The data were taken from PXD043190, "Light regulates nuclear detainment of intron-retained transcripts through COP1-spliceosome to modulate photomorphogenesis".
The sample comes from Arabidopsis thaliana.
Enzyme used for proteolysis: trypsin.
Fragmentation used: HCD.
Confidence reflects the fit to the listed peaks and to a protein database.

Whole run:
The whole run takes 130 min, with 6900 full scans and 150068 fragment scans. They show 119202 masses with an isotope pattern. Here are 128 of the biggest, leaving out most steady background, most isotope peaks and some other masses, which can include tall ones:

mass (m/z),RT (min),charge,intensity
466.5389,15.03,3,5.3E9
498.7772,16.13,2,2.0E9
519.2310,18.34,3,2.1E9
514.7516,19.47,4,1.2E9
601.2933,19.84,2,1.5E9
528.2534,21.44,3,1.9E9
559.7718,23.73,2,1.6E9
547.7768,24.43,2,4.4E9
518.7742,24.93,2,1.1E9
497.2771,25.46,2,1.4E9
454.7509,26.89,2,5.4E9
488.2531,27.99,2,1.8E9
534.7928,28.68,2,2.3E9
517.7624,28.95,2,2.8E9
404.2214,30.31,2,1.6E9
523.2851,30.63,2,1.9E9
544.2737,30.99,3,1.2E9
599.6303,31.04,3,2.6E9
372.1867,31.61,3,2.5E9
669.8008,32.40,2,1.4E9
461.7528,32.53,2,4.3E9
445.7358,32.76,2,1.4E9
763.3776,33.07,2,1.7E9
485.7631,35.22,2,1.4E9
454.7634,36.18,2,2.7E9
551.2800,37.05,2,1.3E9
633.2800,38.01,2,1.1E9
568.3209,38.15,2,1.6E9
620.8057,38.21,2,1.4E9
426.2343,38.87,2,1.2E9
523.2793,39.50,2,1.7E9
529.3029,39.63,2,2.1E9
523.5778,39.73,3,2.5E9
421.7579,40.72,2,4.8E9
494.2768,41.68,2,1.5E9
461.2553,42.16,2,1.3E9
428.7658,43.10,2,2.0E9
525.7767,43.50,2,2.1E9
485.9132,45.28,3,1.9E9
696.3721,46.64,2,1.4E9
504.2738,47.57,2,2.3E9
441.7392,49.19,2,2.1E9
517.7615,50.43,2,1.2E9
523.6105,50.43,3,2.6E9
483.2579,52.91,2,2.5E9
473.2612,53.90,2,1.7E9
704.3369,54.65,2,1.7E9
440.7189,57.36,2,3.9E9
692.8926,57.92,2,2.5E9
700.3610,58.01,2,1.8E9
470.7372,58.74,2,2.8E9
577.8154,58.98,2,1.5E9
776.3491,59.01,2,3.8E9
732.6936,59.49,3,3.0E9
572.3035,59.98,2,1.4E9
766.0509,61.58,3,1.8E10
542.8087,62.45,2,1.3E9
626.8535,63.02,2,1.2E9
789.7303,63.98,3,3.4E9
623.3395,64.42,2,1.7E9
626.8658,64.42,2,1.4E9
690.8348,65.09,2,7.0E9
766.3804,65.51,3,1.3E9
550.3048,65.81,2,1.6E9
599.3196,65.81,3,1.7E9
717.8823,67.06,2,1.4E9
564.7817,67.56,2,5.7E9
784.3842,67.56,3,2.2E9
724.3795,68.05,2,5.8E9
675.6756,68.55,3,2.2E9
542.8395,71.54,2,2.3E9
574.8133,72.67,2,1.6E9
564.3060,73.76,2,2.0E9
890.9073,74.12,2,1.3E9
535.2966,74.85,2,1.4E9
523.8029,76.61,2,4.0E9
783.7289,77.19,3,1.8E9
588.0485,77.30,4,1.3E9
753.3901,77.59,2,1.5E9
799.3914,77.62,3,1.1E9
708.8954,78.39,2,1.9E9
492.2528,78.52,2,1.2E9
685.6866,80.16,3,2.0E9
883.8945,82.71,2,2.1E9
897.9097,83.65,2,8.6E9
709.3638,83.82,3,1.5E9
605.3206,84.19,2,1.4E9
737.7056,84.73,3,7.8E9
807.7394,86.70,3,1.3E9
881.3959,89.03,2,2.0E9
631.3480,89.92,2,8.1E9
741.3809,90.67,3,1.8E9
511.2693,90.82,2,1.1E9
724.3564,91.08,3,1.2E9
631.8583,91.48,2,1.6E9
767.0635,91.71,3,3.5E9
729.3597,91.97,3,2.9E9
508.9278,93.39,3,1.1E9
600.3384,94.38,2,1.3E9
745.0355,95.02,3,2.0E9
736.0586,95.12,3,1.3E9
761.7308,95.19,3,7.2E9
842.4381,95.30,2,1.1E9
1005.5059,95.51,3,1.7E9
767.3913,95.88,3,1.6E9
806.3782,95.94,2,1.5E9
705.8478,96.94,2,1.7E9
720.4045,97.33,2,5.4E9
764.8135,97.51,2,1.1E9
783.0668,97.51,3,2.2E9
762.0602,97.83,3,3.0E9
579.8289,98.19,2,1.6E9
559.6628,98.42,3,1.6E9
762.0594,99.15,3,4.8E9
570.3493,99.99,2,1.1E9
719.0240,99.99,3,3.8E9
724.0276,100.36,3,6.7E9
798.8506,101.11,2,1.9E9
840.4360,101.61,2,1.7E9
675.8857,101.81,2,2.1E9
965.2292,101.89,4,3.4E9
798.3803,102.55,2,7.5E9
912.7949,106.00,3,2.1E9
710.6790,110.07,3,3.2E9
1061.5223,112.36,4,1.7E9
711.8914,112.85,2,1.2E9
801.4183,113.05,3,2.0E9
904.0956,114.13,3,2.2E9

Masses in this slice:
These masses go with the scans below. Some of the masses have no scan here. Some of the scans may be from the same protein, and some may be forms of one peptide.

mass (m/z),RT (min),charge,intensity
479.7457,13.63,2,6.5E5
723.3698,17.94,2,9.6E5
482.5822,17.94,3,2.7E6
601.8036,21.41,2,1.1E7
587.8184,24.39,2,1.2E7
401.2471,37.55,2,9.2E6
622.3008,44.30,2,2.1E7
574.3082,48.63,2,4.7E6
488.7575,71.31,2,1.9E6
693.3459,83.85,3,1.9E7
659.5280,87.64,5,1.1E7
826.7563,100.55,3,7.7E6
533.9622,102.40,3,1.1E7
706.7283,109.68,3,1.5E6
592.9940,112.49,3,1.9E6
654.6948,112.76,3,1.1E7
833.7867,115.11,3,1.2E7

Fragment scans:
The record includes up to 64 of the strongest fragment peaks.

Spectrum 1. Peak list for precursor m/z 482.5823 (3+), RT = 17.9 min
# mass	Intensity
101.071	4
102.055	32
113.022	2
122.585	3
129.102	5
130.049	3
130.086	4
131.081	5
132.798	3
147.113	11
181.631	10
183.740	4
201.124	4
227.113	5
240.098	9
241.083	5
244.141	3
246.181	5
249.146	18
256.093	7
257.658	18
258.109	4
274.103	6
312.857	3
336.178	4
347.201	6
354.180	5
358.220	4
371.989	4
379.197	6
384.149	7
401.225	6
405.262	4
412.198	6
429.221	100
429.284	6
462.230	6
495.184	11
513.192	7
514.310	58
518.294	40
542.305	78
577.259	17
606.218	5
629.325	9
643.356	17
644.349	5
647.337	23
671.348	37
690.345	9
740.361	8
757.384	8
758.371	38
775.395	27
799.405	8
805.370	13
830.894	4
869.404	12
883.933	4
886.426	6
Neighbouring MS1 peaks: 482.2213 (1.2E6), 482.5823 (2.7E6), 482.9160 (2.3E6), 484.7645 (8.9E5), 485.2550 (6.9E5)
Candidates:
* SRANIEQEGNTVK [99%]
From: Lipoxygenase 2, chloroplastic (LOX2, P38418)
Assignments:
101.071  immonium Q
102.055  immonium E
129.102  y1-H2O
130.086  y1-NH3
147.113  y1
201.124  TV internal
227.113  b2-NH3
240.098  EQ-H2O internal
244.141  b2
246.181  y2
258.109  EQ internal
336.178  b6++
379.197  y7-H2O++
401.225  a4
412.198  b4-NH3
429.221  b4
514.310  a5
518.294  y5
542.305  b5
629.325  y6-H2O
643.356  a6
647.337  y6
671.348  b6
757.384  y7-H2O
758.371  y7-NH3
775.395  y7
799.405  b7
886.426  y8-H2O

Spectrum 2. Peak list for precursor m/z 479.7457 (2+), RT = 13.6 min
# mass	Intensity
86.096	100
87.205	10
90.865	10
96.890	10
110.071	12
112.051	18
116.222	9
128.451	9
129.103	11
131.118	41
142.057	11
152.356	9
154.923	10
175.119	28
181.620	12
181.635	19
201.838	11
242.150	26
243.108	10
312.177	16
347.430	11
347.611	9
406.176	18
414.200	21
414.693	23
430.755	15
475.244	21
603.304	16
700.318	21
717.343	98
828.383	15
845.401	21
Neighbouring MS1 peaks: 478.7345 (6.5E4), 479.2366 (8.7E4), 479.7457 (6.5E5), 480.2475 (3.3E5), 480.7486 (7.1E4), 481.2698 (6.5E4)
Candidates:
* IQNQYHR [99%]
From: Lipoxygenase 2, chloroplastic (LOX2, P38418)
Assignments:
86.096  immonium L/I
110.071  immonium H
175.119  y1
242.150  b2
243.108  QN internal
312.177  y2
414.693  y6-NH3++
475.244  y3
603.304  y4
700.318  y5-NH3
717.343  y5
845.401  y6

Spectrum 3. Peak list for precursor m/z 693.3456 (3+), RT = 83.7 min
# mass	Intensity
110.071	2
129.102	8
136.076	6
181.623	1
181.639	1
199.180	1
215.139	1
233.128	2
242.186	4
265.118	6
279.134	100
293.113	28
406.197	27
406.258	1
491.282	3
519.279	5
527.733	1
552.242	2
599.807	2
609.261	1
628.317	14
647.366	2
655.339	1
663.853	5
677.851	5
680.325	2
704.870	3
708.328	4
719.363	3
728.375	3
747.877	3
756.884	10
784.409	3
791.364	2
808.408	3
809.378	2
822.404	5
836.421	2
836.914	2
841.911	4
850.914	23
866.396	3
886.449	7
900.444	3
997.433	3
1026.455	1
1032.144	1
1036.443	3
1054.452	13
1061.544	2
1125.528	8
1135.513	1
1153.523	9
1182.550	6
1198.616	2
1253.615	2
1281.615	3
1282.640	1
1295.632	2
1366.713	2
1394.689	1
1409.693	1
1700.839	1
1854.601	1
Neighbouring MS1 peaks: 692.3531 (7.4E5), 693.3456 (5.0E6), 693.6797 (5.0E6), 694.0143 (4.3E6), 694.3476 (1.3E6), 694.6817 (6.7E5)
Candidates:
* YELLKPTSEHGVTGMGVPY [99%]
From: Lipoxygenase 2, chloroplastic (LOX2, P38418)
Assignments:
110.071  immonium H
136.076  immonium Y
242.186  LK internal
265.118  a2
279.134  y2
293.113  b2
406.197  b3
491.282  a4
519.279  b4
552.242  PTSEH internal
599.807  b10++
609.261  PTSEHG internal
628.317  b11++
647.366  b5
677.851  b12++
719.363  b13-H2O++
728.375  b13++
747.877  b14-H2O++
756.884  b14++
822.404  b15++
836.914  y16++
841.911  b16-H2O++
850.914  b16++
900.444  b17++
1061.544  b9
1198.616  b10
1700.839  b16

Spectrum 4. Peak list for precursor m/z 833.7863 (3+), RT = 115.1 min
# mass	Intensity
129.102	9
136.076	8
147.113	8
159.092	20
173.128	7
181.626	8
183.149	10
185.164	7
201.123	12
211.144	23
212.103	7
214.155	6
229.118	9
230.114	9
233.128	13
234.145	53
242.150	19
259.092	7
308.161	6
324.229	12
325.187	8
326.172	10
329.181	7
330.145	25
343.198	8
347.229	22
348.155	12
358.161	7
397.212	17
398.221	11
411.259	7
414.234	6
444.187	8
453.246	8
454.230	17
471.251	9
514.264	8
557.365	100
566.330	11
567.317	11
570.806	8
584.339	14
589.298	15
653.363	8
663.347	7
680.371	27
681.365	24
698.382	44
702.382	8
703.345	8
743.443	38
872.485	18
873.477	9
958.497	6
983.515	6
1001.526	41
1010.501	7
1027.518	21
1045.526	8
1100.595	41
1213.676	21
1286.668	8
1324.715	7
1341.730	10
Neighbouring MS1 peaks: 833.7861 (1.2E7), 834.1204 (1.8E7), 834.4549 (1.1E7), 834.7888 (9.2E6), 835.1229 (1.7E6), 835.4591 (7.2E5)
Candidates:
* QTLAGLNPYSIQLVEEWPLISK [99%]
From: Lipoxygenase 2, chloroplastic (LOX2, P38418)
Assignments:
129.102  y1-H2O
136.076  immonium Y
147.113  y1
159.092  immonium W
173.128  SI-CO internal
183.149  PL-CO internal
201.123  SI internal
211.144  PL internal
212.103  b2-H2O
214.155  IQ-CO internal
229.118  VE internal
230.114  b2
234.145  y2
242.150  IQ internal
259.092  EE internal
324.229  PLI internal
325.187  b3-H2O
326.172  b3-NH3
329.181  SIQ internal
330.145  PYS-H2O internal
343.198  b3
347.229  y3
348.155  PYS internal
358.161  VEE internal
397.212  b4-NH3
411.259  PLIS internal
414.234  b4
453.246  b5-H2O
454.230  b5-NH3
471.251  b5
557.365  y5
566.330  b6-H2O
567.317  b6-NH3
584.339  b6
589.298  PYSIQ internal
680.371  b7-H2O
698.382  b7
702.382  PYSIQL internal
743.443  y6
872.485  y7
958.497  b9
983.515  y8-H2O
1001.526  y8
1027.518  b10-H2O
1045.526  b10
1100.595  y9
1213.676  y10
1286.668  b12
1324.715  y11-NH3
1341.730  y11

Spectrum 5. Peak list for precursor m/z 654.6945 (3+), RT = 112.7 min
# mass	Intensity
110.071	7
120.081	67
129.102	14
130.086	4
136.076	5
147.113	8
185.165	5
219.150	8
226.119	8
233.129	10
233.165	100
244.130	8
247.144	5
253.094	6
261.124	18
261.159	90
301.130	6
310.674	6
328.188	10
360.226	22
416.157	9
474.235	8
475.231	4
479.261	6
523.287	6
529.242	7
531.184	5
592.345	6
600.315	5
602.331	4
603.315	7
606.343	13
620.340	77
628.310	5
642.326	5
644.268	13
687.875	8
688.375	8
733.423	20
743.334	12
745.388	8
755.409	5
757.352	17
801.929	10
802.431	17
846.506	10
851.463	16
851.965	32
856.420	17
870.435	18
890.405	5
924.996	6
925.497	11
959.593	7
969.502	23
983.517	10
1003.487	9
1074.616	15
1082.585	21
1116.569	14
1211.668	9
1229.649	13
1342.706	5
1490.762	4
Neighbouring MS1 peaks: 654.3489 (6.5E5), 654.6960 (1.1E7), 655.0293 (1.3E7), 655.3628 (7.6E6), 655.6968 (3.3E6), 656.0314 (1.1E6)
Candidates:
* LFVLDYHDLLLPYVNK [99%]
From: Lipoxygenase 2, chloroplastic (LOX2, P38418)
Assignments:
110.071  immonium H
120.081  immonium F
129.102  y1-H2O
130.086  y1-NH3
136.076  immonium Y
147.113  y1
219.150  FV-CO internal
233.129  PY-CO internal
233.165  a2
244.130  y2-NH3
247.144  FV internal
253.094  HD internal
261.124  PY internal
261.159  b2
301.130  YH internal
310.674  y5++
328.188  VLD internal
360.226  b3
416.157  DYH internal
474.235  PYVN internal
479.261  HDLL internal
523.287  y4
529.242  LDYH internal
531.184  DYHD internal
603.315  y5-NH3
606.343  y10++
620.340  y5
687.875  y11++
688.375  y11++ isotope
733.423  y6
745.388  y12++
801.929  b13++
802.431  b13++ isotope
846.506  y7
851.463  b14++
851.965  b14++ isotope
924.996  y15++
925.497  y15++ isotope
959.593  y8
1003.487  b8
1074.616  y9
1116.569  b9
1211.668  y10
1229.649  b10

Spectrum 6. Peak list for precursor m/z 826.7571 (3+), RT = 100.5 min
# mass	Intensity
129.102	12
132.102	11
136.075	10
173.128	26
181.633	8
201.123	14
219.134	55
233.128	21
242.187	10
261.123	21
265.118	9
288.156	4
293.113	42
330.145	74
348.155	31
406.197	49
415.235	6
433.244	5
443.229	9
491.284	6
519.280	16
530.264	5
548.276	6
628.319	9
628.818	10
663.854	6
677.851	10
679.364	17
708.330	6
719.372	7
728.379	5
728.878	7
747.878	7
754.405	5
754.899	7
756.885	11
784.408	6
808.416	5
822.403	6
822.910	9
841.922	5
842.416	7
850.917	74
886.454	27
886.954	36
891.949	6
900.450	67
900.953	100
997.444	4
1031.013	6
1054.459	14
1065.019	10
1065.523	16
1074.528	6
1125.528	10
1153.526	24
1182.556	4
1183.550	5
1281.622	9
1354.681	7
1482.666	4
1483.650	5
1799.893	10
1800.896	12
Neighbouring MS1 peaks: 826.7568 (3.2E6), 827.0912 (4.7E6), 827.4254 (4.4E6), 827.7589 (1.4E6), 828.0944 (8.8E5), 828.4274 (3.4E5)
Against scan 3, this peptide measures about 400.23 Da heavier. Shared peaks include scan 3's b4, b11++, b12++, b13++, b14++, b15++, b16++ and b17++. Shifted by that mass: that scan's y2 to 679.364 (y6 here).
Candidates:
* YELLKPTSEHGVTGMGVPYSISI [99%]
From: Lipoxygenase 2, chloroplastic (LOX2, P38418)
Assignments:
132.102  y1
136.075  immonium Y
201.123  y2-H2O
219.134  y2
233.128  PY-CO internal
242.187  LK internal
261.123  PY internal
265.118  a2
288.156  SIS internal
293.113  b2
330.145  PYS-H2O internal
348.155  PYS internal
406.197  b3
491.284  a4
519.280  b4
628.319  b11++
628.818  b11++ isotope
677.851  b12++
679.364  y6
719.372  b13-H2O++
728.379  b13++
728.878  b13++ isotope
747.878  b14-H2O++
756.885  b14++
822.403  b15++
822.910  b15++ isotope
850.917  b16++
900.450  b17++
900.953  b17++ isotope
1065.019  b20-H2O++
1065.523  b20-H2O++ isotope
1799.893  b17
1800.896  b17 isotope

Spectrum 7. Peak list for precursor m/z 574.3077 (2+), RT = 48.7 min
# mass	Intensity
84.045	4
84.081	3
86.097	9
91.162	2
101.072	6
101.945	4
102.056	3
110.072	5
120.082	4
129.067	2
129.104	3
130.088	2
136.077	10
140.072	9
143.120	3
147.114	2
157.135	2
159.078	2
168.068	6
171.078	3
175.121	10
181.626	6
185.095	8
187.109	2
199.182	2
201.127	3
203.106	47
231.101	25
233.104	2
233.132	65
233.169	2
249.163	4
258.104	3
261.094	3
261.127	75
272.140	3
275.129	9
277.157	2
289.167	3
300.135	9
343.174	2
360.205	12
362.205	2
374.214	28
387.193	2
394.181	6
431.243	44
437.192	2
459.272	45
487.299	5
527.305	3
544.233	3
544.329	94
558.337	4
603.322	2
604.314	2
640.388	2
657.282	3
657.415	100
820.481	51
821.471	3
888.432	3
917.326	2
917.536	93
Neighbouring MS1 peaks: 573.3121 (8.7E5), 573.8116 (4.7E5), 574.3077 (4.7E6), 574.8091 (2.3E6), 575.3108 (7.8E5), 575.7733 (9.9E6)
Candidates:
* TEPYIIAANR [99%]
From: Lipoxygenase 2, chloroplastic (LOX2, P38418)
Assignments:
84.045  immonium E-H2O
86.097  immonium L/I
102.056  immonium E
136.077  immonium Y
175.121  y1
203.106  a2
231.101  b2
233.132  PY-CO internal
249.163  YI-CO internal
261.127  PY internal
272.140  y2-NH3
277.157  YI internal
289.167  y2
343.174  y3-NH3
360.205  y3
374.214  PYI internal
431.243  y4
459.272  y8++
487.299  PYII internal
527.305  y5-NH3
544.329  y5
558.337  PYIIA internal
640.388  y6-NH3
657.415  y6
820.481  y7
917.536  y8

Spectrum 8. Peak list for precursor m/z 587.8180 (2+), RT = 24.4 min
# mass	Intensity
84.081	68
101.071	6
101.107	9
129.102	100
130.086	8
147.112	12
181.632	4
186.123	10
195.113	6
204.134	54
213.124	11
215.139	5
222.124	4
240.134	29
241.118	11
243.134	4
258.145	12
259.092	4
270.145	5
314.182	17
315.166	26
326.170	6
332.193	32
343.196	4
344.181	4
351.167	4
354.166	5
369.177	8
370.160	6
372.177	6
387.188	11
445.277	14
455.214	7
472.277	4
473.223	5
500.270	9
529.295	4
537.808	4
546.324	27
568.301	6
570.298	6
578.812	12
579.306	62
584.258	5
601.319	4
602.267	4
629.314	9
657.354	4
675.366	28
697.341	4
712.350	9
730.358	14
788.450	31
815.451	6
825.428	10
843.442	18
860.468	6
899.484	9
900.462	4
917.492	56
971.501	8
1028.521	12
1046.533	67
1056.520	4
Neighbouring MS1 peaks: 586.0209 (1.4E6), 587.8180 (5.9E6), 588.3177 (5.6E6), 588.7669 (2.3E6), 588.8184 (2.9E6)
Candidates:
* KEELETLQGK [99%]
From: Lipoxygenase 2, chloroplastic (LOX2, P38418)
Assignments:
84.081  immonium K-NH3
101.071  immonium Q
101.107  a1
129.102  y1-H2O
130.086  y1-NH3
147.112  y1
186.123  y2-H2O
204.134  y2
215.139  TL internal
240.134  b2-H2O
241.118  b2-NH3
243.134  EL internal
258.145  b2
259.092  EE internal
314.182  y3-H2O
326.170  LET-H2O internal
332.193  y3
343.196  TLQ internal
344.181  LET internal
354.166  EEL-H2O internal
369.177  b3-H2O
370.160  b3-NH3
372.177  EEL internal
387.188  b3
445.277  y4
472.277  a4
473.223  ELET internal
500.270  b4
529.295  y5-NH3
546.324  y5
578.812  p-H2O++
579.306  p-NH3++
601.319  a5
629.314  b5
657.354  y6-H2O
675.366  y6
712.350  b6-H2O
730.358  b6
788.450  y7
815.451  a7
825.428  b7-H2O
843.442  b7
899.484  y8-H2O
900.462  y8-NH3
917.492  y8
971.501  b8
1028.521  b9
1046.533  y9

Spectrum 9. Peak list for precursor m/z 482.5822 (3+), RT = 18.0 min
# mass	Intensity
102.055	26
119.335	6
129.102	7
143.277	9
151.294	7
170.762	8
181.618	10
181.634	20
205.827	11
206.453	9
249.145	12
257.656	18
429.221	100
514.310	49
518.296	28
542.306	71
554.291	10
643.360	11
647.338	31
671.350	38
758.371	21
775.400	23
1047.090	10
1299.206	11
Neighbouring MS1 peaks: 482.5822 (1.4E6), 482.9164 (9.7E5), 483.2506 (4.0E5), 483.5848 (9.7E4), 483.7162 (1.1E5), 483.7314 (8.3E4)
Same precursor as scan 1 and at about the same time. Recurring here: scan 1's b4, b5, b6, y5, y6 and y7.
Candidates:
* SRANIEQEGNTVK [90%]
From: Lipoxygenase 2, chloroplastic (LOX2, P38418)
Assignments:
102.055  immonium E
129.102  y1-H2O
429.221  b4
514.310  a5
518.296  y5
542.306  b5
647.338  y6
671.350  b6
758.371  y7-NH3
775.400  y7

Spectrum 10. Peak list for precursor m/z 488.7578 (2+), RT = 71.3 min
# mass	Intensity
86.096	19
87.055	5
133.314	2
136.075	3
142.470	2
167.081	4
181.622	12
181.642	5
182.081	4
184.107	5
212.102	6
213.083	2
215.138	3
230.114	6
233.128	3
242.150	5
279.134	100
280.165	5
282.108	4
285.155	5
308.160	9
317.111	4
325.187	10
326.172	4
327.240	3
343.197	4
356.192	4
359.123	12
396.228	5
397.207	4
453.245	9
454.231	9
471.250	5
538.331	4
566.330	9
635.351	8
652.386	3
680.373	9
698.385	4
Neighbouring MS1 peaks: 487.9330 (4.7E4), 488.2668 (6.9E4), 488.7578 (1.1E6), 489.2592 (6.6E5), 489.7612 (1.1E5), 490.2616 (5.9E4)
Against scan 4, this peptide measures about 1522.84 Da lighter. The peaks in common include that scan's b2, b3, b5 and b7.
Candidates:
* QTLAGLNPY [99%]
From: Lipoxygenase 2, chloroplastic (LOX2, P38418)
Assignments:
86.096  immonium L/I
87.055  immonium N
136.075  immonium Y
182.081  y1
212.102  b2-H2O
213.083  b2-NH3
215.138  TL internal
230.114  b2
242.150  LAG internal
279.134  y2
285.155  GLN internal
325.187  b3-H2O
326.172  b3-NH3
343.197  b3
356.192  AGLN internal
396.228  b4-H2O
397.207  b4-NH3
453.245  b5-H2O
454.231  b5-NH3
471.250  b5
566.330  b6-H2O
680.373  b7-H2O
698.385  b7

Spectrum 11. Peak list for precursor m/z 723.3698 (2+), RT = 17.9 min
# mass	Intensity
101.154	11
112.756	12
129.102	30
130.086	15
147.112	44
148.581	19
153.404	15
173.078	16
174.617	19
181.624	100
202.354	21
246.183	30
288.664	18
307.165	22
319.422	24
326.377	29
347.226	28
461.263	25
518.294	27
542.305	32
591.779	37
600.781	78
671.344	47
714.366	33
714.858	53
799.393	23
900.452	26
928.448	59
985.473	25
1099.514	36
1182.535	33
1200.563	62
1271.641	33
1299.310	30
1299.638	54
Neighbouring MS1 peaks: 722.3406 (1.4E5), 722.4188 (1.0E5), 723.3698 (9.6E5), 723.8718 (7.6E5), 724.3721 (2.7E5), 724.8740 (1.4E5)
The same neutral mass as scan 1, in a different charge state and at about the same time. Recurring here: scan 1's b5, b6, b7, y1, y2 and y5.
Candidates:
* SRANIEQEGNTVK [99%]
From: Lipoxygenase 2, chloroplastic (LOX2, P38418)
Assignments:
129.102  y1-H2O
130.086  y1-NH3
147.112  y1
246.183  y2
347.226  y3
461.263  y4
518.294  y5
542.305  b5
591.779  b11-H2O++
600.781  b11++
671.344  b6
714.366  p-H2O++
714.858  p-NH3++
799.393  b7
900.452  a8
928.448  b8
985.473  b9
1099.514  b10
1182.535  b11-H2O
1200.563  b11
1271.641  a12
1299.638  b12

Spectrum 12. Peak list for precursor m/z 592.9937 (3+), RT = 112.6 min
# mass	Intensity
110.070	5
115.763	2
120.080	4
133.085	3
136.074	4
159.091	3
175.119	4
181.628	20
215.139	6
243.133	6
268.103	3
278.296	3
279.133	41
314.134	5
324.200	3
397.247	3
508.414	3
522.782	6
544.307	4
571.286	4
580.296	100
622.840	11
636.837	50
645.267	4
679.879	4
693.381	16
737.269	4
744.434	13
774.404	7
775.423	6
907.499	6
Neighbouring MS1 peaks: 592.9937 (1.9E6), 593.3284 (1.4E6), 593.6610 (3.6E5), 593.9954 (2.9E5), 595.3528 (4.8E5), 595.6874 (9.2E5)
Candidates:
* RLFVLDYHDLLLPY [99%]
From: Lipoxygenase 2, chloroplastic (LOX2, P38418)
Assignments:
110.070  immonium H
120.080  immonium F
136.074  immonium Y
279.133  y2
522.782  b8++
571.286  b9-H2O++
580.296  b9++
636.837  b10++
693.381  b11++
744.434  b6
907.499  b7

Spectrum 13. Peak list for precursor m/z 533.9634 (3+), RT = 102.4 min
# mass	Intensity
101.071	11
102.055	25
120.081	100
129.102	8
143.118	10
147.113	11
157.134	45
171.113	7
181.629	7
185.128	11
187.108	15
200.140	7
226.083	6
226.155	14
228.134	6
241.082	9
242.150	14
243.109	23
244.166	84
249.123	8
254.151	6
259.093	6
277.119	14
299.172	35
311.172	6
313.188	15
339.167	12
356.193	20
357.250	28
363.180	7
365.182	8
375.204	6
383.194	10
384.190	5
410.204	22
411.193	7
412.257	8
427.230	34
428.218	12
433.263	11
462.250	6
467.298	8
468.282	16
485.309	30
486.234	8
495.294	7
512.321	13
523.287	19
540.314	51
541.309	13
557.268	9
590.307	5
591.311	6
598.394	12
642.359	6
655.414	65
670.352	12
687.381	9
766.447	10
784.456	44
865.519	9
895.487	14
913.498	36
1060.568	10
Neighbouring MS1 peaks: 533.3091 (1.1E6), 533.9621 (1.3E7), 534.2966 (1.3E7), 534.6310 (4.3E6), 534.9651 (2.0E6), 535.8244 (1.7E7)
Candidates:
* AIQNLFEEGIQLPK [99%]
From: Lipoxygenase 2, chloroplastic (LOX2, P38418)
Assignments:
101.071  immonium Q
102.055  immonium E
120.081  immonium F
129.102  y1-H2O
143.118  GI-CO internal
147.113  y1
157.134  a2
171.113  GI internal
185.128  b2
200.140  NL-CO internal
226.155  y2-H2O
228.134  NL internal
241.082  EE-H2O internal
242.150  IQ internal
243.109  QN internal
244.166  y2
249.123  FE-CO internal
259.093  EE internal
277.119  FE internal
299.172  GIQ internal
313.188  b3
356.193  IQN internal
357.250  y3
375.204  NLF internal
410.204  b4-NH3
412.257  GIQL internal
427.230  b4
467.298  y4-H2O
468.282  y4-NH3
485.309  y4
512.321  a5
523.287  b5-NH3
540.314  b5
598.394  y5
655.414  y6
670.352  b6-NH3
687.381  b6
766.447  y7-H2O
784.456  y7
895.487  y8-H2O
913.498  y8
1060.568  y9

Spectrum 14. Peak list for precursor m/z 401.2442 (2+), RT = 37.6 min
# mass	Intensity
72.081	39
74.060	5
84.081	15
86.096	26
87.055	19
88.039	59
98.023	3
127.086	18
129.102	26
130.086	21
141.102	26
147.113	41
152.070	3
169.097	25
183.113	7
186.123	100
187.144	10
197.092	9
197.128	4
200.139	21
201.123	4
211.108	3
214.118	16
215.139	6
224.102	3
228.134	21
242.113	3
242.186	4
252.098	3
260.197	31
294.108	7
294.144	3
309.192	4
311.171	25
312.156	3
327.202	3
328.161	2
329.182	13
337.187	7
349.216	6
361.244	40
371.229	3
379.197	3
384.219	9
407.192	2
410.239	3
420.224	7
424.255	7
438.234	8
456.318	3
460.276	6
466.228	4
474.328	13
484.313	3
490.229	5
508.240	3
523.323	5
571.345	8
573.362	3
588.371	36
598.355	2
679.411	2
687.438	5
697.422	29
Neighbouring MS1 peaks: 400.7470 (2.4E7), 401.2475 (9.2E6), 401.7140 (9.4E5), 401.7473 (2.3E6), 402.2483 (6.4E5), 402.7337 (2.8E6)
Candidates:
* NVNITLK [95%]
From: Lipoxygenase 2, chloroplastic (LOX2, P38418)
Assignments:
72.081  immonium V
74.060  immonium T
84.081  immonium K-NH3
86.096  immonium L/I
87.055  a1
129.102  y1-H2O
130.086  y1-NH3
147.113  y1
186.123  a2
187.144  IT-CO internal
197.092  b2-NH3
197.128  IT-H2O internal
200.139  NI-CO internal
214.118  b2
215.139  IT internal
228.134  NI internal
242.186  y2-H2O
260.197  y2
311.171  NIT-H2O internal
327.202  VNI internal
328.161  b3
329.182  NIT internal
361.244  y3
456.318  y4-H2O
474.328  y4
571.345  y5-NH3
588.371  y5
687.438  y6

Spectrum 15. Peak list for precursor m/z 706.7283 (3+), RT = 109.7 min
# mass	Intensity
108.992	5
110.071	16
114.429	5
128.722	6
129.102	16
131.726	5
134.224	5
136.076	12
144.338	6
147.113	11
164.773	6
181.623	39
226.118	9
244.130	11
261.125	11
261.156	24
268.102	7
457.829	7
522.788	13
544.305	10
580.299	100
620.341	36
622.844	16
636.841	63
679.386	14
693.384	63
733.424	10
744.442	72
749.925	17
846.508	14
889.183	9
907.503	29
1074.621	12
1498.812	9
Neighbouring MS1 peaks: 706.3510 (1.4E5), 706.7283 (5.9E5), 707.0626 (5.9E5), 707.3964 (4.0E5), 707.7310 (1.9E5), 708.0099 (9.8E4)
Relative to scan 5, this peptide measures about 156.10 Da heavier. Shared peaks include scan 5's y1, y5, y6, y7 and y9.
Candidates:
* RLFVLDYHDLLLPYVNK [99%]
From: Lipoxygenase 2, chloroplastic (LOX2, P38418)
Assignments:
110.071  immonium H
129.102  y1-H2O
136.076  immonium Y
147.113  y1
244.130  y2-NH3
261.125  PY internal
261.156  y2
522.788  b8++
580.299  b9++
620.341  y5
636.841  b10++
693.384  b11++
733.424  y6
744.442  b6
749.925  b12++
846.508  y7
907.503  b7
1074.621  y9

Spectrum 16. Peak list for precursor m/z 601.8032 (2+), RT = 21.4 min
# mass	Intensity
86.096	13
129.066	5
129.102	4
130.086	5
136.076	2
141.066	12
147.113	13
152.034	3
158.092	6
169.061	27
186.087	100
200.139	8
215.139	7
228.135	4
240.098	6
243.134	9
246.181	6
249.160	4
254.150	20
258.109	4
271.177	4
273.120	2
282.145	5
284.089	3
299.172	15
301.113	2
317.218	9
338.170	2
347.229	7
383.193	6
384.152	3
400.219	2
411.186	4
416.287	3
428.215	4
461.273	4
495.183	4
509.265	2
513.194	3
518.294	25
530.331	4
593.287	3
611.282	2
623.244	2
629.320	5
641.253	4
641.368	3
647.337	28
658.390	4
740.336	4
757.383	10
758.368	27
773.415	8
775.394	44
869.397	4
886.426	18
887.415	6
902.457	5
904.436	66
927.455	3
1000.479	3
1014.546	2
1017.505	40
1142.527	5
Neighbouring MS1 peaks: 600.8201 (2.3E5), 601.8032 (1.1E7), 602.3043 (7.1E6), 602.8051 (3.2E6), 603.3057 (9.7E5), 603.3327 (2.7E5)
Against scan 9, this peptide measures about 243.13 Da lighter. Shared peaks include scan 9's y5, y6 and y7. Shifted by that mass: scan 9's b4 to 186.087 (b2 here), b5 to 299.172 (b3 here), b6 to 428.215 (b4 here).
Candidates:
* ANIEQEGNTVK [99%]
From: Lipoxygenase 2, chloroplastic (LOX2, P38418)
Assignments:
86.096  immonium L/I
129.102  y1-H2O
130.086  y1-NH3
147.113  y1
158.092  a2
169.061  b2-NH3
186.087  b2
200.139  NI-CO internal
215.139  IE-CO internal
228.135  NI internal
240.098  EQ-H2O internal
243.134  IE internal
246.181  y2
258.109  EQ internal
271.177  a3
273.120  GNT internal
282.145  b3-NH3
299.172  b3
301.113  EGN internal
347.229  y3
400.219  a4
411.186  b4-NH3
428.215  b4
461.273  y4
509.265  y9++
518.294  y5
593.287  p-NH3++
629.320  y6-H2O
647.337  y6
757.383  y7-H2O
758.368  y7-NH3
775.394  y7
886.426  y8-H2O
887.415  y8-NH3
904.436  y8

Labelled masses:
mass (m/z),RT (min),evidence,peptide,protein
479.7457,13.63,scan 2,IQNQYHR,LOX2
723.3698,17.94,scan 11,SRANIEQEGNTVK,LOX2
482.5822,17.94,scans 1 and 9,SRANIEQEGNTVK,LOX2
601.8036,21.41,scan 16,ANIEQEGNTVK,LOX2
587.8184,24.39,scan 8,KEELETLQGK,LOX2
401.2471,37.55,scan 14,NVNITLK,LOX2
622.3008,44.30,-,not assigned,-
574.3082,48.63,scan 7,TEPYIIAANR,LOX2
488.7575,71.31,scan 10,QTLAGLNPY,LOX2
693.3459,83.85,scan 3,YELLKPTSEHGVTGMGVPY,LOX2
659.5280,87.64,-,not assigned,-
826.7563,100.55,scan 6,YELLKPTSEHGVTGMGVPYSISI,LOX2
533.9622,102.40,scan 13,AIQNLFEEGIQLPK,LOX2
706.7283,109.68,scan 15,RLFVLDYHDLLLPYVNK,LOX2
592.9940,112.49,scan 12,RLFVLDYHDLLLPY,LOX2
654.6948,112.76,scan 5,LFVLDYHDLLLPYVNK,LOX2
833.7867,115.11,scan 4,QTLAGLNPYSIQLVEEWPLISK,LOX2

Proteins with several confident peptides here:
- Scans 1, 2, 3, 4, 5, 6, 7, 8, 9, 10, 11, 12, 13, 14, 15 and 16: 14 peptides of Lipoxygenase 2, chloroplastic (LOX2, P38418). These scans cover residues 55-67, 155-161, 217-226, 343-356, 403-424, 460-476, 562-571, 858-864 and 874-896 of its 896 residues.